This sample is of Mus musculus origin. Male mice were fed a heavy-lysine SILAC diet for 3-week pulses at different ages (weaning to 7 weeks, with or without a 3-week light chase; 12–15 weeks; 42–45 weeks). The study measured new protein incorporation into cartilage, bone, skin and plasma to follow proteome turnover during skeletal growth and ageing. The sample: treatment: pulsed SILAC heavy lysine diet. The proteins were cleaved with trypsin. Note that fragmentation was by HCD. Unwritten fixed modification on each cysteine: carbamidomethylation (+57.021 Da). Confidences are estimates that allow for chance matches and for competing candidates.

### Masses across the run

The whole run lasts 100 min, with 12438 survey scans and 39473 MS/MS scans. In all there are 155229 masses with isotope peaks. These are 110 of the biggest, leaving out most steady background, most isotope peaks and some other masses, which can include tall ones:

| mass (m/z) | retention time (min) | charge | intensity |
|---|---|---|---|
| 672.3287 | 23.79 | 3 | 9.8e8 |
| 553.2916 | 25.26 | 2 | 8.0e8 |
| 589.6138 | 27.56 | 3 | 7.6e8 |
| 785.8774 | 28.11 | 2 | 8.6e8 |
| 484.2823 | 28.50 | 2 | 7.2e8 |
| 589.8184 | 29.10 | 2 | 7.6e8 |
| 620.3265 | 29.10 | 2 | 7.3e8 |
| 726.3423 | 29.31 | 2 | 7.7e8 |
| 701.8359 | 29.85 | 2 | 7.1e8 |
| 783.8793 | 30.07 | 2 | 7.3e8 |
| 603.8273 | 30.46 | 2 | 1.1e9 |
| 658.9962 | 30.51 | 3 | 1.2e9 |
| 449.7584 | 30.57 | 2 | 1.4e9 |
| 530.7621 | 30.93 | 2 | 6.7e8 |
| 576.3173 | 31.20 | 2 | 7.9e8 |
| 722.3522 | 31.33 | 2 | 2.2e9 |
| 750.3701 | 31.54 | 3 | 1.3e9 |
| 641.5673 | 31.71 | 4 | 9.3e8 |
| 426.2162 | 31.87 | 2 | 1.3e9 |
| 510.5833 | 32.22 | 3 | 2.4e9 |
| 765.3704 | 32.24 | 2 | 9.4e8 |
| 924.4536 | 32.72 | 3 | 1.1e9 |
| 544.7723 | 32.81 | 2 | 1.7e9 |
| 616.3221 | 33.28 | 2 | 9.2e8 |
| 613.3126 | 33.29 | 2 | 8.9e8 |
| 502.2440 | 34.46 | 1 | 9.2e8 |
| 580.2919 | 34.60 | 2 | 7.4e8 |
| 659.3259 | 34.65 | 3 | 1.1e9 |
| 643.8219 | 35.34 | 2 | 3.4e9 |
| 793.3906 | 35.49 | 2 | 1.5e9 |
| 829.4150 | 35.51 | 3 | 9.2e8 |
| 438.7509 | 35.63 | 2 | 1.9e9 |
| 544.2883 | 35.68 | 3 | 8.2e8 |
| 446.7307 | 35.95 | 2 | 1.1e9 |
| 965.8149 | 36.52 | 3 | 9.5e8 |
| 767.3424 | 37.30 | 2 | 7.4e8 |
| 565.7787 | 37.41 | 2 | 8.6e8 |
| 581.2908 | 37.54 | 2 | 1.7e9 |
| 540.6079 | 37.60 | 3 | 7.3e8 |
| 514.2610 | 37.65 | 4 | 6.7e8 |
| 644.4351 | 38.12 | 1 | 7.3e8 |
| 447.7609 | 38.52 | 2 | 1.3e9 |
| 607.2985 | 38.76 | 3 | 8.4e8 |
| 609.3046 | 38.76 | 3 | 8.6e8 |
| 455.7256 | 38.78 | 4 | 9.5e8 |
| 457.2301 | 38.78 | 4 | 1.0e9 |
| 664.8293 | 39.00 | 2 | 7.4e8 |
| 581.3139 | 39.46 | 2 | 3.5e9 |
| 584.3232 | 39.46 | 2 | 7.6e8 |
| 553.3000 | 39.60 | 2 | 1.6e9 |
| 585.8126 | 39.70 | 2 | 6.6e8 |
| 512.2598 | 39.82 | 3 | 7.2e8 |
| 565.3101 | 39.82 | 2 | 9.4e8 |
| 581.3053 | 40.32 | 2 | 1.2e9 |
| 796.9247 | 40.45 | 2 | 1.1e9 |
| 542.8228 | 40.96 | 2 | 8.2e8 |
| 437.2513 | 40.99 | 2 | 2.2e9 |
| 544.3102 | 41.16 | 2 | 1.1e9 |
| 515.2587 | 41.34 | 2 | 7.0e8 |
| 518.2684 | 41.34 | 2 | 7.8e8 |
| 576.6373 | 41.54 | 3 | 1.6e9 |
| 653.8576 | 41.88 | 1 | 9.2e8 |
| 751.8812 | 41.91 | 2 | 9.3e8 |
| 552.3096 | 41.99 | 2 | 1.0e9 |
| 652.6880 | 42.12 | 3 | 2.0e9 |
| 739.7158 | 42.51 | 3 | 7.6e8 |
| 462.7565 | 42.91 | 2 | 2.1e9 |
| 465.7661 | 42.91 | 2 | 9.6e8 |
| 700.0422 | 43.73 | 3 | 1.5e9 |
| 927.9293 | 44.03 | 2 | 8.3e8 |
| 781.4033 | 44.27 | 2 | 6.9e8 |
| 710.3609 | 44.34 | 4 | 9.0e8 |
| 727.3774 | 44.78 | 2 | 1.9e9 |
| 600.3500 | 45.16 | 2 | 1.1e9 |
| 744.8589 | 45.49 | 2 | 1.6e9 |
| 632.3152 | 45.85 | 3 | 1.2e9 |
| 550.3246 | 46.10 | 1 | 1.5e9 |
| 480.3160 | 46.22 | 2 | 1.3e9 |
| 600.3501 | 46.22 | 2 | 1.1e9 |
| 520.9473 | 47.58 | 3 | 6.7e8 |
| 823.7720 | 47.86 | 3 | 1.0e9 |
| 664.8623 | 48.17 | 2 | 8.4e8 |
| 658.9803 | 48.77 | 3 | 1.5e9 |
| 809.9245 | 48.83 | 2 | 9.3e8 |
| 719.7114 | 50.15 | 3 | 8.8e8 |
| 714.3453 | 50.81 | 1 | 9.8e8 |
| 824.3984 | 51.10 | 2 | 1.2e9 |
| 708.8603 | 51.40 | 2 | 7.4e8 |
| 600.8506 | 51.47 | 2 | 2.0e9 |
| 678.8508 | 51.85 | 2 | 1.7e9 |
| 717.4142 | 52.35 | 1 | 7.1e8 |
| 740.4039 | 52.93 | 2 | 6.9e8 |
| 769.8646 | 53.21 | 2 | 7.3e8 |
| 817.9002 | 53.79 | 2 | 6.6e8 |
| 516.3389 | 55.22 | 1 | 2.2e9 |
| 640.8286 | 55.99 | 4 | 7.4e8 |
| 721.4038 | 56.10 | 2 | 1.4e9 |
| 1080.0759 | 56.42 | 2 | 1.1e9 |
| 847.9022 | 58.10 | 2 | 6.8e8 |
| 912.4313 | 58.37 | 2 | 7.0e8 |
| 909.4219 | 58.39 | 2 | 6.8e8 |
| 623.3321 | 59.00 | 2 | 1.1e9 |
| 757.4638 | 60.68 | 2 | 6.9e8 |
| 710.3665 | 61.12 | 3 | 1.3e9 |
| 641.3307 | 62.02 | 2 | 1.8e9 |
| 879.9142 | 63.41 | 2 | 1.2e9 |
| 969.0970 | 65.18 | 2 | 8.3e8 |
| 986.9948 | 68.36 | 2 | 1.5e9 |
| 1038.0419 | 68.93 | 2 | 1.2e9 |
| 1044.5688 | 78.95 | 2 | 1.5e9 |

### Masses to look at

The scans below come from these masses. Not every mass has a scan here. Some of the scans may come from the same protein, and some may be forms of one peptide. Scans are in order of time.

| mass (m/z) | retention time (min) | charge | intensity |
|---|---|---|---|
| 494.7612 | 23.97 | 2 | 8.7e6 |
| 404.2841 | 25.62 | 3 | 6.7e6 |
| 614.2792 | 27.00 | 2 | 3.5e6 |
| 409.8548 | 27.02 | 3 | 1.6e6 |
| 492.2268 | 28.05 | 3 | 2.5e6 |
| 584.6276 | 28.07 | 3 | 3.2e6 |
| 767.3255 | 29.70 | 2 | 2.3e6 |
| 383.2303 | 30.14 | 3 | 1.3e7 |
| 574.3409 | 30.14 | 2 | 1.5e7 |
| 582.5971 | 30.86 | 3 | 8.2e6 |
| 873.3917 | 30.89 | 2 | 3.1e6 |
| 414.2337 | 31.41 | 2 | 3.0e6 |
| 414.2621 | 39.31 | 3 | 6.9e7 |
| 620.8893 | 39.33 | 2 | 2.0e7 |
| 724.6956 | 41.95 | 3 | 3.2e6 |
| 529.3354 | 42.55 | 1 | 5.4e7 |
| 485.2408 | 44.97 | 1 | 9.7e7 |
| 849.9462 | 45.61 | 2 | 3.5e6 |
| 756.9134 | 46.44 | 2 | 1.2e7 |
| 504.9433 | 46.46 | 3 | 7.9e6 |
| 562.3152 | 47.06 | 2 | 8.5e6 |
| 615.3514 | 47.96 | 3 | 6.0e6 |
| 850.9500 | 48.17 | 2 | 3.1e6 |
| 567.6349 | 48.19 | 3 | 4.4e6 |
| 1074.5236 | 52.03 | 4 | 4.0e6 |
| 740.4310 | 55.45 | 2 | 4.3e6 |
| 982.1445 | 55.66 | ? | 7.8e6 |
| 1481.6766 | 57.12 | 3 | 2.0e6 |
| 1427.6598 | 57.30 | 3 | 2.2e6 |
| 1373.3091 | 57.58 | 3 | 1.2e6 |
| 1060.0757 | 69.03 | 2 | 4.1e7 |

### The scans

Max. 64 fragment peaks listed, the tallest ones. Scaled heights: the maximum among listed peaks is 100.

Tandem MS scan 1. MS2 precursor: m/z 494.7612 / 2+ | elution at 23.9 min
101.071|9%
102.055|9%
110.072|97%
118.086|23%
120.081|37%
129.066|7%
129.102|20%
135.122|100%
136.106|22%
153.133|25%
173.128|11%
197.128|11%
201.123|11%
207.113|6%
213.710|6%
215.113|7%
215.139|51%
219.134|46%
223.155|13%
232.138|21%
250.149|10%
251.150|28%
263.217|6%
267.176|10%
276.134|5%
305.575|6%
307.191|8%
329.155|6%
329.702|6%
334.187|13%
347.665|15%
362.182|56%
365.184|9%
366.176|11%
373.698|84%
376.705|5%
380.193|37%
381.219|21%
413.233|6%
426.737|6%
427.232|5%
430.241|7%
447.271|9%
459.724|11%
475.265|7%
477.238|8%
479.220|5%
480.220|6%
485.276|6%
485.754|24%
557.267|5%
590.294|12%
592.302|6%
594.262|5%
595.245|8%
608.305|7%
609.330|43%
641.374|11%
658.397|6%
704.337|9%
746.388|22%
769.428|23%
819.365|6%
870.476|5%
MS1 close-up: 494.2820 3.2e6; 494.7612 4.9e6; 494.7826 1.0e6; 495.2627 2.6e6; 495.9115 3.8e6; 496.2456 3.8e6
Sequence: ELHLDNNK[+6.0201]
Confidence: 99%
Protein: Decorin (Dcn, P28654) (or a close relative)
Explained peaks:
102.055 a1
110.072 imm. H
135.122 y1-H2O
136.106 y1-NH3
153.133 y1
215.139 a2
223.155 internal-LH-CO
250.149 y2-NH3
251.150 internal-LH
267.176 y2
362.182 b3-H2O
365.184 y6-NH3^2
366.176 internal-HLD
373.698 y6^2
380.193 b3
381.219 y3
430.241 y7^2
475.265 b4-H2O
479.220 y4-NH3
480.220 internal-HLDN
485.754 p-H2O^2
590.294 b5-H2O
592.302 y5-NH3
608.305 b5
609.330 y5
704.337 b6-H2O
746.388 y6
819.365 b7-NH3

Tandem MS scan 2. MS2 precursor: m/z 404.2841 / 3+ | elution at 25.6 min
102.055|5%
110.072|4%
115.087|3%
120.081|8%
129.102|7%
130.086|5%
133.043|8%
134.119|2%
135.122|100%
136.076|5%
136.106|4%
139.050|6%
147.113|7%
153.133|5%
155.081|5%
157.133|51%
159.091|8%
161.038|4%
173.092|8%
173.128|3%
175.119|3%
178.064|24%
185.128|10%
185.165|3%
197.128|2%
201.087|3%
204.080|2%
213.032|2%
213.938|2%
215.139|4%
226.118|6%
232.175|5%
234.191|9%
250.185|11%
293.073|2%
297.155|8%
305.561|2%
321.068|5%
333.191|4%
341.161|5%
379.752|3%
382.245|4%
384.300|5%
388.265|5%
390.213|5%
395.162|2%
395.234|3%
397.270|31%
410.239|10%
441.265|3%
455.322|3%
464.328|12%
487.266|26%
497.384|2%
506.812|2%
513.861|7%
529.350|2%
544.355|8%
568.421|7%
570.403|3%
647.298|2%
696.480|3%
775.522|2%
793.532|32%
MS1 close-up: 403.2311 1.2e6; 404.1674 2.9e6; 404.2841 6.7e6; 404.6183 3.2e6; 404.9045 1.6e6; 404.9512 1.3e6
Sequence: ALVK[+6.0201]PQAIK[+6.0201]PK[+6.0201]
Confidence: 99%
Protein: Large ribosomal subunit protein eL29 (Rpl29, P47915)
Explained peaks:
135.122 y1-H2O
136.106 y1-NH3
153.133 y1
157.133 a2
185.128 b2
232.175 y2-H2O
250.185 y2
297.155 internal-PQA
384.300 y3
397.270 y7^2
410.239 internal-PQAI
464.328 y8^2
497.384 y4
513.861 y9^2
544.355 internal-PQAIK[+6.0201]
568.421 y5
570.403 y10^2
696.480 y6
793.532 y7

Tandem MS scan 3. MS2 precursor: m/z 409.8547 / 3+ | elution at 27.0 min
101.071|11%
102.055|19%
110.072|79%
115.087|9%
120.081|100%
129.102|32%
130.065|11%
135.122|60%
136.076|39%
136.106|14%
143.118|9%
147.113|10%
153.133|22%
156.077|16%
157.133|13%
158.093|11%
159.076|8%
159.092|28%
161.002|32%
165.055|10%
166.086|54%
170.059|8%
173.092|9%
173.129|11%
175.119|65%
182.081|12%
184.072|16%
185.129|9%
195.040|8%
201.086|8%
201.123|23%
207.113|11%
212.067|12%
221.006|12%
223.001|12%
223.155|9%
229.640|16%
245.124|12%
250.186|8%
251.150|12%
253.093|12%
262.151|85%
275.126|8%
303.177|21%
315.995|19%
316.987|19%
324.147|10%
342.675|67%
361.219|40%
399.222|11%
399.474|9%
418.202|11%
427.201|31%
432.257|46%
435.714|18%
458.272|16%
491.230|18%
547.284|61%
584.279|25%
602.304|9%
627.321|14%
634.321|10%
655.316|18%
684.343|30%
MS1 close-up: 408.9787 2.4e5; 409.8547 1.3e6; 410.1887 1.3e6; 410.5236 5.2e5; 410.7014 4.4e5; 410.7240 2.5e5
Sequence: NNEWHDAVSR
Confidence: 99%
Protein: Aldehyde dehydrogenase, mitochondrial (Aldh2, P47738)
Explained peaks:
102.055 imm. E
110.072 imm. H
158.093 y1-NH3
159.092 imm. W
175.119 y1
212.067 b2-NH3
245.124 y2-NH3
253.093 internal-HD
262.151 y2
324.147 internal-WH
342.675 y6^2
361.219 y3
427.201 y7-NH3^2
432.257 y4
435.714 y7^2
491.230 y8-H2O^2
547.284 y5
684.343 y6

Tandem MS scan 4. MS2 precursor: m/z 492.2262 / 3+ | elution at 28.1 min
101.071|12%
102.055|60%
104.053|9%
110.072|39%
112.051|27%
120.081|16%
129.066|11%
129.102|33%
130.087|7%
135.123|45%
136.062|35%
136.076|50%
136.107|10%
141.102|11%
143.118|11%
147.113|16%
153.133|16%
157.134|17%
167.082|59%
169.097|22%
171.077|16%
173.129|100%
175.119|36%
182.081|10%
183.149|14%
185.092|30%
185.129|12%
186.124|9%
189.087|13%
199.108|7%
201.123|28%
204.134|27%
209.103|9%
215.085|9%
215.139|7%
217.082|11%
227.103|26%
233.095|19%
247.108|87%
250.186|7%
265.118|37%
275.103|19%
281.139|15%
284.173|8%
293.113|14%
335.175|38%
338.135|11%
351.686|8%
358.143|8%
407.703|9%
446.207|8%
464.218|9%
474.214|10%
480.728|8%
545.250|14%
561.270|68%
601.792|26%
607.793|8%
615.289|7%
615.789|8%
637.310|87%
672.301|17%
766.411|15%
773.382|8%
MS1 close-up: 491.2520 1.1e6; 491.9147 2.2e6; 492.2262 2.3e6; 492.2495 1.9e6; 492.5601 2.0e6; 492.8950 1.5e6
Sequence: EMPAVHEQKDQY
Confidence: 50%
Protein: Triadin (Trdn, E9Q9K5), if the peptide is right
Explained peaks:
101.071 imm. Q
102.055 a1
104.053 imm. M
110.072 imm. H
136.076 imm. Y
182.081 y1
233.095 a2
293.113 y2-NH3
358.143 b3
474.214 y7^2
607.793 y10^2

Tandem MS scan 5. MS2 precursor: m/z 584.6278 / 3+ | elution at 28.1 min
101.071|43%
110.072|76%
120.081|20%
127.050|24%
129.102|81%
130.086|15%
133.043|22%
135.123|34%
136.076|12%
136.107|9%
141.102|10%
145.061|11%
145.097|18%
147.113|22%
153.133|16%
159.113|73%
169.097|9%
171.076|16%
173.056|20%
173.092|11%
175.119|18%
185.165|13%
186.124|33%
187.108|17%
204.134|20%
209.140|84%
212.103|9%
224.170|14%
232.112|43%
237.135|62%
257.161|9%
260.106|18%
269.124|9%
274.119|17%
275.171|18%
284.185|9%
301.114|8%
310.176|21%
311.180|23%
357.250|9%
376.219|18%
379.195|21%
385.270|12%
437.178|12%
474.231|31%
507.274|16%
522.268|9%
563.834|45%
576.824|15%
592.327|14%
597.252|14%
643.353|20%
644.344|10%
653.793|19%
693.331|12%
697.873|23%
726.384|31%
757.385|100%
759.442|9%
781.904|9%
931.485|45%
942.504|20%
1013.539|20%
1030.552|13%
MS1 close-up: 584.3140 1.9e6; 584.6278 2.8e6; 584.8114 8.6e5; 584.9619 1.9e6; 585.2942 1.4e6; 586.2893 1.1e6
Sequence: GDQGPNGLAGKP[+15.9949]GLP[+15.9949]GER
Confidence: 75%
Protein: Collagen alpha-2(VIII) chain (Col8a2, P25318), if the peptide is right
Explained peaks:
101.071 imm. Q
145.061 a2
173.056 b2
175.119 y1
257.161 internal-AGK
269.124 internal-GPN
301.114 b3
379.195 y7^2
437.178 b5-H2O
474.231 y4
507.274 y10^2
592.327 y12^2
697.873 y14^2
726.384 y15^2
757.385 y7
781.904 y16-NH3^2
942.504 y9
1013.539 y10

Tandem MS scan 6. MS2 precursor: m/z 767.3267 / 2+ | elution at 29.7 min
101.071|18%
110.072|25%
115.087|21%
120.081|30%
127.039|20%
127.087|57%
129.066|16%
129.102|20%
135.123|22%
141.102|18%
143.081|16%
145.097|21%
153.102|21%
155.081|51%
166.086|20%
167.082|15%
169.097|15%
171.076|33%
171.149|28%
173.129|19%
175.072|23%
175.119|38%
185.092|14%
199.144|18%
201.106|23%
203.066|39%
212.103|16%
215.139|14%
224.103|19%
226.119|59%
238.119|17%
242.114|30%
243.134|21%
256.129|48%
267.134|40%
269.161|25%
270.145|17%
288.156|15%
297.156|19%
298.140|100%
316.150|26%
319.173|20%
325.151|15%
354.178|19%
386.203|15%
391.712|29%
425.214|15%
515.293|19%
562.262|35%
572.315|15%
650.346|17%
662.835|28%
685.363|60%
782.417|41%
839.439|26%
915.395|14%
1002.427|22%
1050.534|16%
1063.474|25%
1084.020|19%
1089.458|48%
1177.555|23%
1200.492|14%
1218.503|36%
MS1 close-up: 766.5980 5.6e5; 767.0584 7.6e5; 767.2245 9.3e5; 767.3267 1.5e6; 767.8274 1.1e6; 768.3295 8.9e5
Sequence: DSIESSSHEHGTTF
Confidence: 99%
Protein: Complement factor H (Cfh, P06909)
Explained peaks:
110.072 imm. H
120.081 imm. F
166.086 y1
175.072 a2
203.066 b2
267.134 y2
288.156 a3
298.140 b3-H2O
316.150 b3
562.262 y5
915.395 y8
1002.427 y9
1089.458 y10
1200.492 y11-H2O
1218.503 y11

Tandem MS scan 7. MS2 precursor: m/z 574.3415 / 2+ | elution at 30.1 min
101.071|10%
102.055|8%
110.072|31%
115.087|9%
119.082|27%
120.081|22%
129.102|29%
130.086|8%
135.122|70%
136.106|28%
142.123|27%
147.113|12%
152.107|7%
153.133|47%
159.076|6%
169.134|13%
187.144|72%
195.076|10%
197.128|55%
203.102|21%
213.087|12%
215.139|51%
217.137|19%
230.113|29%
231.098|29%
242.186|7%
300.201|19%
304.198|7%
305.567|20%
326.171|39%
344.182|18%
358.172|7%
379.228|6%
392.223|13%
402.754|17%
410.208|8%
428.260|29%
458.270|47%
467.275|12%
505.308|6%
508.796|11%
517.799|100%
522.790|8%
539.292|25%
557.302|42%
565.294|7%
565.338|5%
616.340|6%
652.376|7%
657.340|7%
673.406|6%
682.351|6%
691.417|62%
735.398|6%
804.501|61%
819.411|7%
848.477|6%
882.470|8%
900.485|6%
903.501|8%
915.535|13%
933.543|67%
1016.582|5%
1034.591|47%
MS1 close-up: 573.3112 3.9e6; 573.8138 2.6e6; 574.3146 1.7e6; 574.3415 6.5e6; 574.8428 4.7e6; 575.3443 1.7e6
Sequence: ITEIK[+6.0201]EGAFK[+6.0201]
Confidence: 99%
Protein: Decorin (Dcn, P28654)
Explained peaks:
102.055 imm. E
120.081 imm. F
135.122 y1-H2O
136.106 y1-NH3
153.133 y1
187.144 a2
197.128 b2-H2O
203.102 internal-TE-CO
213.087 internal-TE-H2O
215.139 b2
231.098 internal-TE
300.201 y2
326.171 b3-H2O
344.182 b3
392.223 internal-K[+6.0201]EGA
402.754 y7^2
428.260 y4
458.270 y8-H2O^2
467.275 y8^2
508.796 y9-H2O^2
517.799 y9^2
539.292 y5-H2O
557.302 y5
565.338 p-H2O^2
673.406 y6-H2O
691.417 y6
804.501 y7
848.477 b8
915.535 y8-H2O
933.543 y8
1016.582 y9-H2O
1034.591 y9

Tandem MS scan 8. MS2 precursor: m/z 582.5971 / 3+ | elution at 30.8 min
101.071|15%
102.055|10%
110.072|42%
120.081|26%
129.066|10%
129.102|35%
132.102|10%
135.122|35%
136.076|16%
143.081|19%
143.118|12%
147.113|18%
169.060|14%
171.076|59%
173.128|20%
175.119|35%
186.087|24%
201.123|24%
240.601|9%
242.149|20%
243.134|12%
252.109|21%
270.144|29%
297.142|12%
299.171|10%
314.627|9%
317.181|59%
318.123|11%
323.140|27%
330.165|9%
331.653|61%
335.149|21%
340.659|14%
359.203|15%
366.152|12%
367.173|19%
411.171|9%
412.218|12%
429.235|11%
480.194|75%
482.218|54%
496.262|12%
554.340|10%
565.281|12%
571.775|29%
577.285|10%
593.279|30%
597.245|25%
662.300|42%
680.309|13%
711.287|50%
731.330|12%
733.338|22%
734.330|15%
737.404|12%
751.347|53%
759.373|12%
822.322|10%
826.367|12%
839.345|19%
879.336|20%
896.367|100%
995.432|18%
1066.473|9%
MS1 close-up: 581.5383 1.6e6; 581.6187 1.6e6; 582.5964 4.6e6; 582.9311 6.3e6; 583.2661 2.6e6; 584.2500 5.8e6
Sequence: HNNNISAVGQNDFCR
Confidence: 99%
Protein: Decorin (Dcn, P28654)
Explained peaks:
101.071 imm. Q
110.072 imm. H
120.081 imm. F
173.128 internal-IS-CO
175.119 y1
186.087 internal-GQ
201.123 internal-IS
240.601 b4^2
252.109 b2
297.142 b5^2
318.123 y2-NH3
331.653 b6-H2O^2
335.149 y2
340.659 b6^2
366.152 b3
367.173 b7-H2O^2
411.171 y6-H2O^2
480.194 b4
482.218 y3
565.281 a5
593.279 b5
597.245 y4
662.300 b6-H2O
680.309 b6
711.287 y5
733.338 b7-H2O
751.347 b7
822.322 y6-NH3
839.345 y6
879.336 y7-NH3
896.367 y7
995.432 y8
1066.473 y9

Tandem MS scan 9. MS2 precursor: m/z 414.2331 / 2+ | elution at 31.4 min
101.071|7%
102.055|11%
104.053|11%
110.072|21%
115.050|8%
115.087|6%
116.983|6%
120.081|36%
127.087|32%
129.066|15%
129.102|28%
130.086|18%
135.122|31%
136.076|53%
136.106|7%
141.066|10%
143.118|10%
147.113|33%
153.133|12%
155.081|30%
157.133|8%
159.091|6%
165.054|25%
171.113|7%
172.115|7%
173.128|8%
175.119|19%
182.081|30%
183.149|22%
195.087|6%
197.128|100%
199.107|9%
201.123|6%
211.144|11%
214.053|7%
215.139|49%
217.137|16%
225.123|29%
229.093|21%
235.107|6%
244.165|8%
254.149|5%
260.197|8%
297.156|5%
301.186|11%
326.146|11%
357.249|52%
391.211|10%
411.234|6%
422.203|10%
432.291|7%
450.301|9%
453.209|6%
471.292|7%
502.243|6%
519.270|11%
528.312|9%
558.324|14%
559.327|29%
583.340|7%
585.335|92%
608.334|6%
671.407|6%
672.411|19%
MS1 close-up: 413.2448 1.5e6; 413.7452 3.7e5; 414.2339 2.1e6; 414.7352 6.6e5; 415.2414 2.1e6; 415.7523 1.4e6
Sequence: ELGGNPLK
Confidence: 99%
Protein: Decorin (Dcn, P28654)
Explained peaks:
102.055 a1
129.102 y1-H2O
130.086 y1-NH3
147.113 y1
215.139 a2
225.123 b2-H2O
229.093 internal-GGN
260.197 y2
326.146 internal-GGNP
357.249 y3
453.209 b5-H2O
471.292 y4
528.312 y5
585.335 y6

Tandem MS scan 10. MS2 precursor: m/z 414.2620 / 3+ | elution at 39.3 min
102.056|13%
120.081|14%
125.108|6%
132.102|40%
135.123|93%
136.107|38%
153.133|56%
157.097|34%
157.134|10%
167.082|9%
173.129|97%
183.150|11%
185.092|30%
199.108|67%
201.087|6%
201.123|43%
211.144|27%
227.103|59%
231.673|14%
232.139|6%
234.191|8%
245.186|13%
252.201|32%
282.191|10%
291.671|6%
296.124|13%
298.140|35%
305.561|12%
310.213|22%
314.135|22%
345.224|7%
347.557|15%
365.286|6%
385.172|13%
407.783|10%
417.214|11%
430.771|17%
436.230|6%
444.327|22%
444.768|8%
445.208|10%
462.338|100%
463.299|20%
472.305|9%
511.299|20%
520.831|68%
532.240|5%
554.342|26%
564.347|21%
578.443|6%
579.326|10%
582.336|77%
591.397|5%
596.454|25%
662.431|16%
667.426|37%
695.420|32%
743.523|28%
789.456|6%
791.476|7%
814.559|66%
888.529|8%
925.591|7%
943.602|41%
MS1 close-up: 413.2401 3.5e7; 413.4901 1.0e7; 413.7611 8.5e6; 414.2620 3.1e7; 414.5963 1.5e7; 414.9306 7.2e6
Sequence: ISPEAFK[+6.0201]PLVK[+6.0201]
Confidence: 99%
Protein: Decorin (Dcn, P28654)
Explained peaks:
102.056 imm. E
120.081 imm. F
135.123 y1-H2O
136.107 y1-NH3
153.133 y1
157.097 internal-SP-CO
167.082 internal-SP-H2O
173.129 a2
183.150 internal-PL-CO
185.092 internal-SP
199.108 internal-PE-CO
201.087 internal-EA
201.123 b2
211.144 internal-PL
227.103 internal-PE
231.673 y4^2
234.191 y2-H2O
252.201 y2
282.191 internal-FK[+6.0201]
296.124 internal-SPE-H2O
298.140 internal-PEA
310.213 internal-PLV
314.135 internal-SPE
347.557 y9^3
365.286 y3
385.172 internal-SPEA
407.783 y7^2
444.327 y4-H2O
445.208 internal-PEAF
462.338 y4
463.299 y8-H2O^2
472.305 y8^2
520.831 y9^2
564.347 y10^2
579.326 internal-PEAFK[+6.0201]
596.454 y5
743.523 y6
814.559 y7
925.591 y8-H2O
943.602 y8

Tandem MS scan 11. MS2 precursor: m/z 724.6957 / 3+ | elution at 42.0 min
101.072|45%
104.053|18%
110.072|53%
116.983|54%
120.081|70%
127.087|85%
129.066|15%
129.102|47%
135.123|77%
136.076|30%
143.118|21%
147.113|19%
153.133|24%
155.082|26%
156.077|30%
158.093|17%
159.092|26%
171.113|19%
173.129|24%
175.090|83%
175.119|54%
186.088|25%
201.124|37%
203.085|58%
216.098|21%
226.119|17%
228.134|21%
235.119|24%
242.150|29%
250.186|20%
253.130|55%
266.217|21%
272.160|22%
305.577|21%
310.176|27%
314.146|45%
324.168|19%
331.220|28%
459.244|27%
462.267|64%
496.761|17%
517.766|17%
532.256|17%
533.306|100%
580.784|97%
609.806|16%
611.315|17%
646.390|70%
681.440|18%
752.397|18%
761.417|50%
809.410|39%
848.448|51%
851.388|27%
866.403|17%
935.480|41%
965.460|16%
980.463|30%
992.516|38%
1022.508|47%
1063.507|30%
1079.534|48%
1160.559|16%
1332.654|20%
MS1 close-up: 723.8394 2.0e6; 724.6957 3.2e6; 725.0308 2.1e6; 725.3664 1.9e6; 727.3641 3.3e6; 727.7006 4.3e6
Sequence: AMLQEHVGNLGSSSDLASTVR
Confidence: 99%
Protein: Cytoskeleton-associated protein 4 (Ckap4, Q8BMK4)
Explained peaks:
101.072 imm. Q
104.053 imm. M
110.072 imm. H
158.093 y1-NH3
175.090 a2
175.119 y1
203.085 b2
272.160 internal-LAS
462.267 y4
533.306 y5
646.390 y6
761.417 y7
848.448 y8
935.480 y9
980.463 b9
1022.508 y10
1079.534 y11

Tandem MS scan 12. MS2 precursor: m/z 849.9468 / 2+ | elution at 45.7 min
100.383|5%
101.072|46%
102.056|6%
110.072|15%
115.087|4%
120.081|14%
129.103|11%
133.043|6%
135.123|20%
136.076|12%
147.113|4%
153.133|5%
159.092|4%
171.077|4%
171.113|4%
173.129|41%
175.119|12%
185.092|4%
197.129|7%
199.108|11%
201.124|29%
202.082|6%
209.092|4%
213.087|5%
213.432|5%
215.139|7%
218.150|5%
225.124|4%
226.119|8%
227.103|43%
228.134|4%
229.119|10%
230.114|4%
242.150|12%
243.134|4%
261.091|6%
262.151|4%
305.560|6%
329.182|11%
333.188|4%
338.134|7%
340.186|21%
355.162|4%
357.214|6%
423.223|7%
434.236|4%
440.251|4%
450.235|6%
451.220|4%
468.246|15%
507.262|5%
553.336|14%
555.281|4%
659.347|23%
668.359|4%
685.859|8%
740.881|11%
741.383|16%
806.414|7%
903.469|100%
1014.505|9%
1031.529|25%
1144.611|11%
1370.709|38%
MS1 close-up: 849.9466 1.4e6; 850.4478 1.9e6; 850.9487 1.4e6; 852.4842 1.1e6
Sequence: SLQPEIQPFPQTASR
Confidence: 99%
Protein: Histidine-rich glycoprotein (Hrg, Q9ESB3)
Explained peaks:
101.072 imm. Q
102.056 imm. E
120.081 imm. F
173.129 a2
175.119 y1
199.108 internal-PE-CO
201.124 b2
209.092 internal-PE-H2O
215.139 internal-EI-CO
225.124 internal-EI-H2O
226.119 internal-QP
227.103 internal-PE
230.114 internal-QT
242.150 internal-LQ
243.134 internal-EI
262.151 y2
329.182 b3
333.188 y3
340.186 internal-PEI
355.162 internal-QPE
434.236 y4
468.246 internal-LQPE
507.262 y9-H2O^2
555.281 b5
659.347 y6
668.359 b6
685.859 y12^2
740.881 y13-H2O^2
741.383 y13-H2O^2 13C
806.414 y7
903.469 y8
1014.505 y9-NH3
1031.529 y9
1144.611 y10
1370.709 y12

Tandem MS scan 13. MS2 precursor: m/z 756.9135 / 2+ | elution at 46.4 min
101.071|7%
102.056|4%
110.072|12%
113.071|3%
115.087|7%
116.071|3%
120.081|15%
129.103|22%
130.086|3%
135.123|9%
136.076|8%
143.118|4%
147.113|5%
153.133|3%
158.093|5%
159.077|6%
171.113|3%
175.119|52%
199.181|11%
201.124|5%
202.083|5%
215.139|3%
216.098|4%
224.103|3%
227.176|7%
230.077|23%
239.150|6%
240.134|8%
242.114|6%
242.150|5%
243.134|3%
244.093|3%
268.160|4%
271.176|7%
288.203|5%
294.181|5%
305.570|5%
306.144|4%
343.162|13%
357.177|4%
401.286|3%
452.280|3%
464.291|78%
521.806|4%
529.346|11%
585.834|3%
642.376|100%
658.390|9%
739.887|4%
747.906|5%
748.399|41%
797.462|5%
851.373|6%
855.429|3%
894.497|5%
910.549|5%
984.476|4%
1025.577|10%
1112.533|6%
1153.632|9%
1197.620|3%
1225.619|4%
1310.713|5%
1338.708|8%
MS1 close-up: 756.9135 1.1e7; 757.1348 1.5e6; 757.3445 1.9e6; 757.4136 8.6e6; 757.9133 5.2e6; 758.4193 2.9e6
Sequence: NDLQDLREQILR
Confidence: 99%
Protein: Ras-related protein Rap-1A (Rap1a, P62835) (or a close relative)
Explained peaks:
101.071 imm. Q
102.056 imm. E
158.093 y1-NH3
175.119 y1
199.181 internal-IL-CO
202.083 a2
216.098 internal-QD-CO
227.176 internal-IL
230.077 b2
242.150 internal-LQ
244.093 internal-QD
271.176 y2-NH3
288.203 y2
343.162 b3
357.177 internal-DLQ
401.286 y3
464.291 y7^2
521.806 y8^2
529.346 y4
585.834 y9^2
642.376 y10^2
658.390 y5
747.906 p-H2O^2
748.399 p-NH3^2
797.462 y6-NH3
855.429 b7
910.549 y7-NH3
984.476 b8
1025.577 y8-NH3
1112.533 b9
1153.632 y9-NH3
1197.620 a10
1225.619 b10
1310.713 a11
1338.708 b11

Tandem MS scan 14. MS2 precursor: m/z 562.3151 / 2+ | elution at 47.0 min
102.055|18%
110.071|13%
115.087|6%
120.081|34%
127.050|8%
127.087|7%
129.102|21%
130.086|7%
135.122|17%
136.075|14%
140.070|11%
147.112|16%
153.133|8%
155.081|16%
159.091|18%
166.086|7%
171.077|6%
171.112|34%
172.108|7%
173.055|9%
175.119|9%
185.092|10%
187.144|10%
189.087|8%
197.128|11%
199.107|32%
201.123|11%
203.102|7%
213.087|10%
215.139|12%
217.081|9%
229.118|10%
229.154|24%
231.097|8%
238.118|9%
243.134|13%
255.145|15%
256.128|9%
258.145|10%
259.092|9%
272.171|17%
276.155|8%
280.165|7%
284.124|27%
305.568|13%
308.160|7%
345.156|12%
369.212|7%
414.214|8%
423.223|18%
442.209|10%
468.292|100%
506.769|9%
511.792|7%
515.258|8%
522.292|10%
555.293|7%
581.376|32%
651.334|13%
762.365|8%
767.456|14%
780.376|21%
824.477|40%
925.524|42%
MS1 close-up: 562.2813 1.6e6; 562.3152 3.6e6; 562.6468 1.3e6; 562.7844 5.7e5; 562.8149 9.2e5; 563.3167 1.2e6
Sequence: TPTGWIPVPR
Confidence: 99%
Protein: Complement factor H (Cfh, P06909)
Explained peaks:
159.091 imm. W
171.112 a2
175.119 y1
199.107 b2
238.118 internal-PTG-H2O
255.145 y2-NH3
256.128 internal-PTG
272.171 y2
345.156 internal-TGW
442.209 internal-PTGW
468.292 y4
511.792 y9^2
555.293 internal-PTGWI
581.376 y5
767.456 y6
824.477 y7
925.524 y8

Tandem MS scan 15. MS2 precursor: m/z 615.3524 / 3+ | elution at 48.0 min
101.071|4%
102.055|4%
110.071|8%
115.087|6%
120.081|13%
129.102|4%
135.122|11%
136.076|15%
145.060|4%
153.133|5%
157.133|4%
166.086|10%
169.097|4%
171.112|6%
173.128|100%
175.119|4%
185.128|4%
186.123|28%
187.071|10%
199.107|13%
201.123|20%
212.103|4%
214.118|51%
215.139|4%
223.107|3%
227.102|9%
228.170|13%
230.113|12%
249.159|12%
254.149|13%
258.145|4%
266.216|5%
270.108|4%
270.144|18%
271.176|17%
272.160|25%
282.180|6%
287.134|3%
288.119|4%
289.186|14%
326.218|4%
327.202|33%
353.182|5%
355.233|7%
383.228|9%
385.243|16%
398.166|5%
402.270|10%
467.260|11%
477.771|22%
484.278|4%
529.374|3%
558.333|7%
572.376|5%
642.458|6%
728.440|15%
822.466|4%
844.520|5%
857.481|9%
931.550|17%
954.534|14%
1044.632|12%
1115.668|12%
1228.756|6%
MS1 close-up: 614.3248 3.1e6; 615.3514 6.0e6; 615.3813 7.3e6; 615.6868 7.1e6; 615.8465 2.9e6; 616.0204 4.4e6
Sequence: SLGETQLALSSDLK[+6.0201]ELK[+6.0201]
Confidence: 99%
Protein: Cytoskeleton-associated protein 4 (Ckap4, Q8BMK4)
Explained peaks:
101.071 imm. Q
102.055 imm. E
135.122 y1-H2O
153.133 y1
173.128 a2
201.123 b2
254.149 internal-ALS-H2O
258.145 b3
266.216 y2
270.108 internal-GET-H2O
272.160 internal-ALS
288.119 internal-GET
385.243 internal-LALS
529.374 y4
558.333 y10^2
642.458 y5
822.466 y15^2
844.520 y7
931.550 y8
1044.632 y9
1115.668 y10
1228.756 y11

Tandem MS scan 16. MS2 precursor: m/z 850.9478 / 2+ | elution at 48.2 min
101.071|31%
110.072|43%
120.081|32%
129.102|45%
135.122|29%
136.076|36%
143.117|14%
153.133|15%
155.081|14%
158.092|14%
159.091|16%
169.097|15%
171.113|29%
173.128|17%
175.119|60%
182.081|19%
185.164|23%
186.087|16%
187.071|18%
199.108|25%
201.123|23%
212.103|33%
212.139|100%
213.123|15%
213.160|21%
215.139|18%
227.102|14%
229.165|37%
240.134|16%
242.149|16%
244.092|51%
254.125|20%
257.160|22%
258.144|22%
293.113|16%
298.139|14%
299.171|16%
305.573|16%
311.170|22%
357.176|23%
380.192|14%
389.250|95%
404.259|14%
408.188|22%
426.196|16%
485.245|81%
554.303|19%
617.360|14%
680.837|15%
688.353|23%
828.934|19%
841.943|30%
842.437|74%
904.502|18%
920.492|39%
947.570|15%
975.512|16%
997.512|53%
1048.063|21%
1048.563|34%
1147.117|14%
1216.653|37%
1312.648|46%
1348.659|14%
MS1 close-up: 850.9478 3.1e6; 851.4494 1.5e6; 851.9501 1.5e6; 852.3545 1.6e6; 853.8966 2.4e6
Sequence: NRVDQLTQELDTLR
Confidence: 90%
Protein: CCAAT/enhancer-binding protein epsilon (Cebpe, Q6PZD9)
Explained peaks:
101.071 imm. Q
158.092 y1-NH3
175.119 y1
254.125 b2-NH3
357.176 internal-DQL
389.250 y3
485.245 b4
617.360 y5
841.943 p-H2O^2
842.437 p-NH3^2
975.512 y8
1216.653 y10
1312.648 b11

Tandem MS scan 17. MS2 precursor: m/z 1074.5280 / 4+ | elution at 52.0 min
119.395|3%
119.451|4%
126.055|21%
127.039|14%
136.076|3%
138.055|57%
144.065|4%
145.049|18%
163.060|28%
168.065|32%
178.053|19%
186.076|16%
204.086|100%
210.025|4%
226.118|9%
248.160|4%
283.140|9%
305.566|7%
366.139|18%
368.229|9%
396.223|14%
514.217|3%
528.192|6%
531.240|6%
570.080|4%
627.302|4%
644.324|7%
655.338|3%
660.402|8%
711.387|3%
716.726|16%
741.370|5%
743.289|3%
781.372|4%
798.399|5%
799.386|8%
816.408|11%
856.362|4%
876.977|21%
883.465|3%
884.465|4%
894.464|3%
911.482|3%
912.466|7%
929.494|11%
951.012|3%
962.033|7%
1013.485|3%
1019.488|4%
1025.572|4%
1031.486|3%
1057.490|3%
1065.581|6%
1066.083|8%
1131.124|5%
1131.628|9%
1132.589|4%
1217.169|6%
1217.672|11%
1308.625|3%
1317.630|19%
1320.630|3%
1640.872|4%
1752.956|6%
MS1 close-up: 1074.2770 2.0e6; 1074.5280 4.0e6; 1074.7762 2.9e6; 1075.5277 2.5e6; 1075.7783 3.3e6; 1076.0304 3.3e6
Sequence: no confident match

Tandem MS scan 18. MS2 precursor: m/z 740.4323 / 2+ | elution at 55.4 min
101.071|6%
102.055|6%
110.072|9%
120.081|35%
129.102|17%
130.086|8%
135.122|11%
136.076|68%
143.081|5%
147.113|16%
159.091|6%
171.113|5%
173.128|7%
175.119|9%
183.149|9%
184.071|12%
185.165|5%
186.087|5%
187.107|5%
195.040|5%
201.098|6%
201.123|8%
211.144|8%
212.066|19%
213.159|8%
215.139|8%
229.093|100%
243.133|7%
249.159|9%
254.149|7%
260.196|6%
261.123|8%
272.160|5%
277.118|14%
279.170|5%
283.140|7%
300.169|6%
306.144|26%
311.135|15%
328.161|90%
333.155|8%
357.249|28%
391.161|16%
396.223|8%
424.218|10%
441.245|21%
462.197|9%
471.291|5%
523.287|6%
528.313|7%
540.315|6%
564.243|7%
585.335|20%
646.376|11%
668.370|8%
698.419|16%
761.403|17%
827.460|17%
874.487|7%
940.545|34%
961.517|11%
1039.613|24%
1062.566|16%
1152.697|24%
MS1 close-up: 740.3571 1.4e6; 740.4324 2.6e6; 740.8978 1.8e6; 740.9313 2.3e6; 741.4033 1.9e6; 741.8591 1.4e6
Compared with scan 9, this peptide measures about 652.40 Da heavier. The peaks in common include scan 9's y1, y2, y3, y4, y5 and y6.
Sequence: NNVLVIELGGNPLK
Confidence: 99%
Protein: Decorin (Dcn, P28654)
Explained peaks:
102.055 imm. E
129.102 y1-H2O
130.086 y1-NH3
147.113 y1
171.113 internal-LG
183.149 internal-PL-CO
185.165 internal-VL-CO
201.098 a2
211.144 internal-PL
212.066 b2-NH3
213.159 internal-VL
215.139 internal-IE-CO
229.093 b2
243.133 internal-IE
260.196 y2
300.169 a3
311.135 b3-NH3
328.161 b3
357.249 y3
424.218 b4-NH3
441.245 b4
471.291 y4
523.287 b5-NH3
528.313 y5
540.315 b5
585.335 y6
698.419 y7
827.460 y8
940.545 y9
1039.613 y10
1152.697 y11

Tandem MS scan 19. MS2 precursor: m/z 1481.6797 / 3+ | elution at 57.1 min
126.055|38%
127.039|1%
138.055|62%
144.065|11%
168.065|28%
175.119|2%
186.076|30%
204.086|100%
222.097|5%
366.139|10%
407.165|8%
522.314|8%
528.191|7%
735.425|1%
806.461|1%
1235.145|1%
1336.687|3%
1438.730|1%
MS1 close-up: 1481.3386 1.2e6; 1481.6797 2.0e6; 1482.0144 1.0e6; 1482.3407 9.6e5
Sequence: none found

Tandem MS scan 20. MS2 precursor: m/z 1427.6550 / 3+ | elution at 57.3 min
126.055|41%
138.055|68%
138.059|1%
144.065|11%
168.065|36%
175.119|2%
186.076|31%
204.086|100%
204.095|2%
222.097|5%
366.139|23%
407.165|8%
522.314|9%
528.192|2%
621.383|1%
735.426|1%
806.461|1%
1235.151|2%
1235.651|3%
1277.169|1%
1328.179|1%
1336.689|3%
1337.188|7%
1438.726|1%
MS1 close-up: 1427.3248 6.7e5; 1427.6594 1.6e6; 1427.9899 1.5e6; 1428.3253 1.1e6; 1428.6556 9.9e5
Sequence: LGLSFNSITVMENGSLANVPHLR carrying about 1810 Da of N-glycan of unsettled composition, taking the precursor as the M+2 isotope peak
Confidence: 90%
Protein: Decorin (Dcn, P28654)
Explained peaks:
138.055 oxonium HexNAc fragment
144.065 oxonium HexNAc fragment
168.065 oxonium HexNAc-2H2O
175.119 y1
186.076 oxonium HexNAc-H2O
204.086 oxonium HexNAc
366.139 oxonium HexHexNAc
522.314 y4
528.192 oxonium Hex2HexNAc
621.383 y5
735.426 y6
806.461 y7
1235.151 Y0^2
1235.651 Y0^2 13C
1336.689 Y1^2
1337.188 Y1^2 13C

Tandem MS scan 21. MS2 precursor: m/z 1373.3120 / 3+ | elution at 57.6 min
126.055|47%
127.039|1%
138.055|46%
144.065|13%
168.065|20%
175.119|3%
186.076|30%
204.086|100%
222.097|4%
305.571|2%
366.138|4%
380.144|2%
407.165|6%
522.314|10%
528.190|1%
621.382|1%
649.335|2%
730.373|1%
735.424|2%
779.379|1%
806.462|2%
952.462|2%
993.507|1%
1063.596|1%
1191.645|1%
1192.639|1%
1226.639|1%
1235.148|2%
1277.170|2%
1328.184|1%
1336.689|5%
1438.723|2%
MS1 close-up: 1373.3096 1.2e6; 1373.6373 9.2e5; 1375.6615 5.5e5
Sequence: LGLSFNSITVMENGSLANVPHLR with an N-glycan of about 1648 Da, composition not settled, taking the precursor as the M+1 isotope peak
Confidence: 90%
Protein: Decorin (Dcn, P28654)
Explained peaks:
138.055 oxonium HexNAc fragment
144.065 oxonium HexNAc fragment
168.065 oxonium HexNAc-2H2O
175.119 y1
186.076 oxonium HexNAc-H2O
204.086 oxonium HexNAc
366.138 oxonium HexHexNAc
522.314 y4
528.190 oxonium Hex2HexNAc
621.382 y5
735.424 y6
806.462 y7
1063.596 y10
1235.148 Y0^2
1336.689 Y1^2

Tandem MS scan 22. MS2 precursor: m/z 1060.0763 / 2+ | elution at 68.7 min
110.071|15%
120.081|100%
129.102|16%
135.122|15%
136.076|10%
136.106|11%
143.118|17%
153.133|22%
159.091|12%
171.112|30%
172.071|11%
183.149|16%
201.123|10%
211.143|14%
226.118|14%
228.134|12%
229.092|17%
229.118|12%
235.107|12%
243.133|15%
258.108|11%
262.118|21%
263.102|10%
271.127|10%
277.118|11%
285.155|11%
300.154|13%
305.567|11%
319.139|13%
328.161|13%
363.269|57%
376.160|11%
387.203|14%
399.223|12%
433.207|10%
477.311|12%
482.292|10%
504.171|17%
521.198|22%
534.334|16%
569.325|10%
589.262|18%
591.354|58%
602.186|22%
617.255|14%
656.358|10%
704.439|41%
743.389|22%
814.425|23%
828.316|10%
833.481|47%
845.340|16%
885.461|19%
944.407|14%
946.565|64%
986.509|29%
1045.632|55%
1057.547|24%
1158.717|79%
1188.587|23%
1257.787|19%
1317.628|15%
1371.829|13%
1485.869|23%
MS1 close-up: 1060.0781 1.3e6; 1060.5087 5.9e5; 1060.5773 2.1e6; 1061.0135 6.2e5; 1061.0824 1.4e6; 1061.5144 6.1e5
Sequence: SDFNGLNNVLVIELGGNPLK[+6.0201]
Confidence: 99%
Protein: Decorin (Dcn, P28654)
Explained peaks:
120.081 imm. F
135.122 y1-H2O
136.106 y1-NH3
143.118 internal-GL-CO
153.133 y1
171.112 internal-GL
172.071 internal-NG
183.149 internal-PL-CO
211.143 internal-PL
228.134 internal-LN
229.092 internal-NN
235.107 internal-DF-CO
243.133 internal-IE
262.118 internal-FN
263.102 internal-DF
285.155 internal-NGL
300.154 internal-ELG
319.139 internal-FNG
328.161 internal-NNV
363.269 y3
477.311 y4
504.171 b5-NH3
521.198 b5
534.334 y5
591.354 y6
617.255 b6-NH3
704.439 y7
833.481 y8
845.340 b8-NH3
944.407 b9-NH3
946.565 y9
1045.632 y10
1158.717 y11
1257.787 y12
1371.829 y13
1485.869 y14

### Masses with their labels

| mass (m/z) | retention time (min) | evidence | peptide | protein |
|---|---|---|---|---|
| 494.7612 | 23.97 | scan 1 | ELHLDNNK[+6.0201] | Dcn (or a close relative) |
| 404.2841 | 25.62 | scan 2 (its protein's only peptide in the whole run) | ALVK[+6.0201]PQAIK[+6.0201]PK[+6.0201] | Rpl29 (rests on one peptide) |
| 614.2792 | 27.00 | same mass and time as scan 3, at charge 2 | NNEWHDAVSR | Aldh2 |
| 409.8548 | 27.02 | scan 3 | NNEWHDAVSR | Aldh2 |
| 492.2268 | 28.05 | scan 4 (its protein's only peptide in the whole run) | EMPAVHEQKDQY (only a guess) | Trdn, if the peptide is right (rests on one peptide) |
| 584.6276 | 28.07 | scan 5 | GDQGPNGLAGKP[+15.9949]GLP[+15.9949]GER (uncertain) | Col8a2, if the peptide is right |
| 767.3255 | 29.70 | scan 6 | DSIESSSHEHGTTF | Cfh |
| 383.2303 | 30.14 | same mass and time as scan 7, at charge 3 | ITEIK[+6.0201]EGAFK[+6.0201] | Dcn |
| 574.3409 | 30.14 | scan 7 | ITEIK[+6.0201]EGAFK[+6.0201] | Dcn |
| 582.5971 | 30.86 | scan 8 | HNNNISAVGQNDFCR | Dcn |
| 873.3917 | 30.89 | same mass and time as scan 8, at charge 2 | HNNNISAVGQNDFCR | Dcn |
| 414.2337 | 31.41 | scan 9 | ELGGNPLK | Dcn |
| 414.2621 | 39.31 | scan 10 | ISPEAFK[+6.0201]PLVK[+6.0201] | Dcn |
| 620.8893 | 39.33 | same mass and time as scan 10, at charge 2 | ISPEAFK[+6.0201]PLVK[+6.0201] | Dcn |
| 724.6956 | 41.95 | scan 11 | AMLQEHVGNLGSSSDLASTVR | Ckap4 |
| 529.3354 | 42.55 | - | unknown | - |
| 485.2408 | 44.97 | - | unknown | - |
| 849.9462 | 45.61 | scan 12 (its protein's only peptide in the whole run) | SLQPEIQPFPQTASR | Hrg (rests on one peptide) |
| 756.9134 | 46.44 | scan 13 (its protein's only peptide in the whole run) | NDLQDLREQILR | Rap1a (or a close relative) (rests on one peptide) |
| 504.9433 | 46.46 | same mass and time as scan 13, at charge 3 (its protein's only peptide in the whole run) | NDLQDLREQILR | Rap1a (or a close relative) (rests on one peptide) |
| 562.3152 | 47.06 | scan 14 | TPTGWIPVPR | Cfh |
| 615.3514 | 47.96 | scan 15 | SLGETQLALSSDLK[+6.0201]ELK[+6.0201] | Ckap4 |
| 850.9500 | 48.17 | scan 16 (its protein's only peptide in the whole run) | NRVDQLTQELDTLR | Cebpe (rests on one peptide) |
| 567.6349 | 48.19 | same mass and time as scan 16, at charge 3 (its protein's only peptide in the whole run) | NRVDQLTQELDTLR | Cebpe (rests on one peptide) |
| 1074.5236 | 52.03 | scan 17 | unknown | - |
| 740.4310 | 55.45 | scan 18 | NNVLVIELGGNPLK | Dcn |
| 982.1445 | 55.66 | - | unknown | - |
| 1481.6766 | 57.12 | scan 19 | unknown | - |
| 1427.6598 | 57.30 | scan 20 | LGLSFNSITVMENGSLANVPHLR carrying about 1810 Da of N-glycan of unsettled composition, taking the precursor as the M+2 isotope peak | Dcn |
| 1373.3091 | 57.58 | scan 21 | LGLSFNSITVMENGSLANVPHLR, glycosylated (about 1648 Da of glycan, composition uncertain), taking the precursor as the M+1 isotope peak | Dcn |
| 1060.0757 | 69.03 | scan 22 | SDFNGLNNVLVIELGGNPLK[+6.0201] | Dcn |

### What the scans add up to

- Scans 1, 7, 8, 9, 10, 18, 20, 21 and 22: 8 peptides of Decorin (Dcn, P28654). These scans cover residues 88-97, 115-125, 163-182, 245-275 and 295-309 of its 354 residues. 1 of the peptides could also come from a close relative.
- Scans 6 and 14: 2 peptides of Complement factor H (Cfh, P06909). These scans cover residues 310-319 and 889-902 of its 1234 residues.
- Scans 11 and 15: 2 peptides of Cytoskeleton-associated protein 4 (Ckap4, Q8BMK4). These scans cover residues 429-466 of its 575 residues.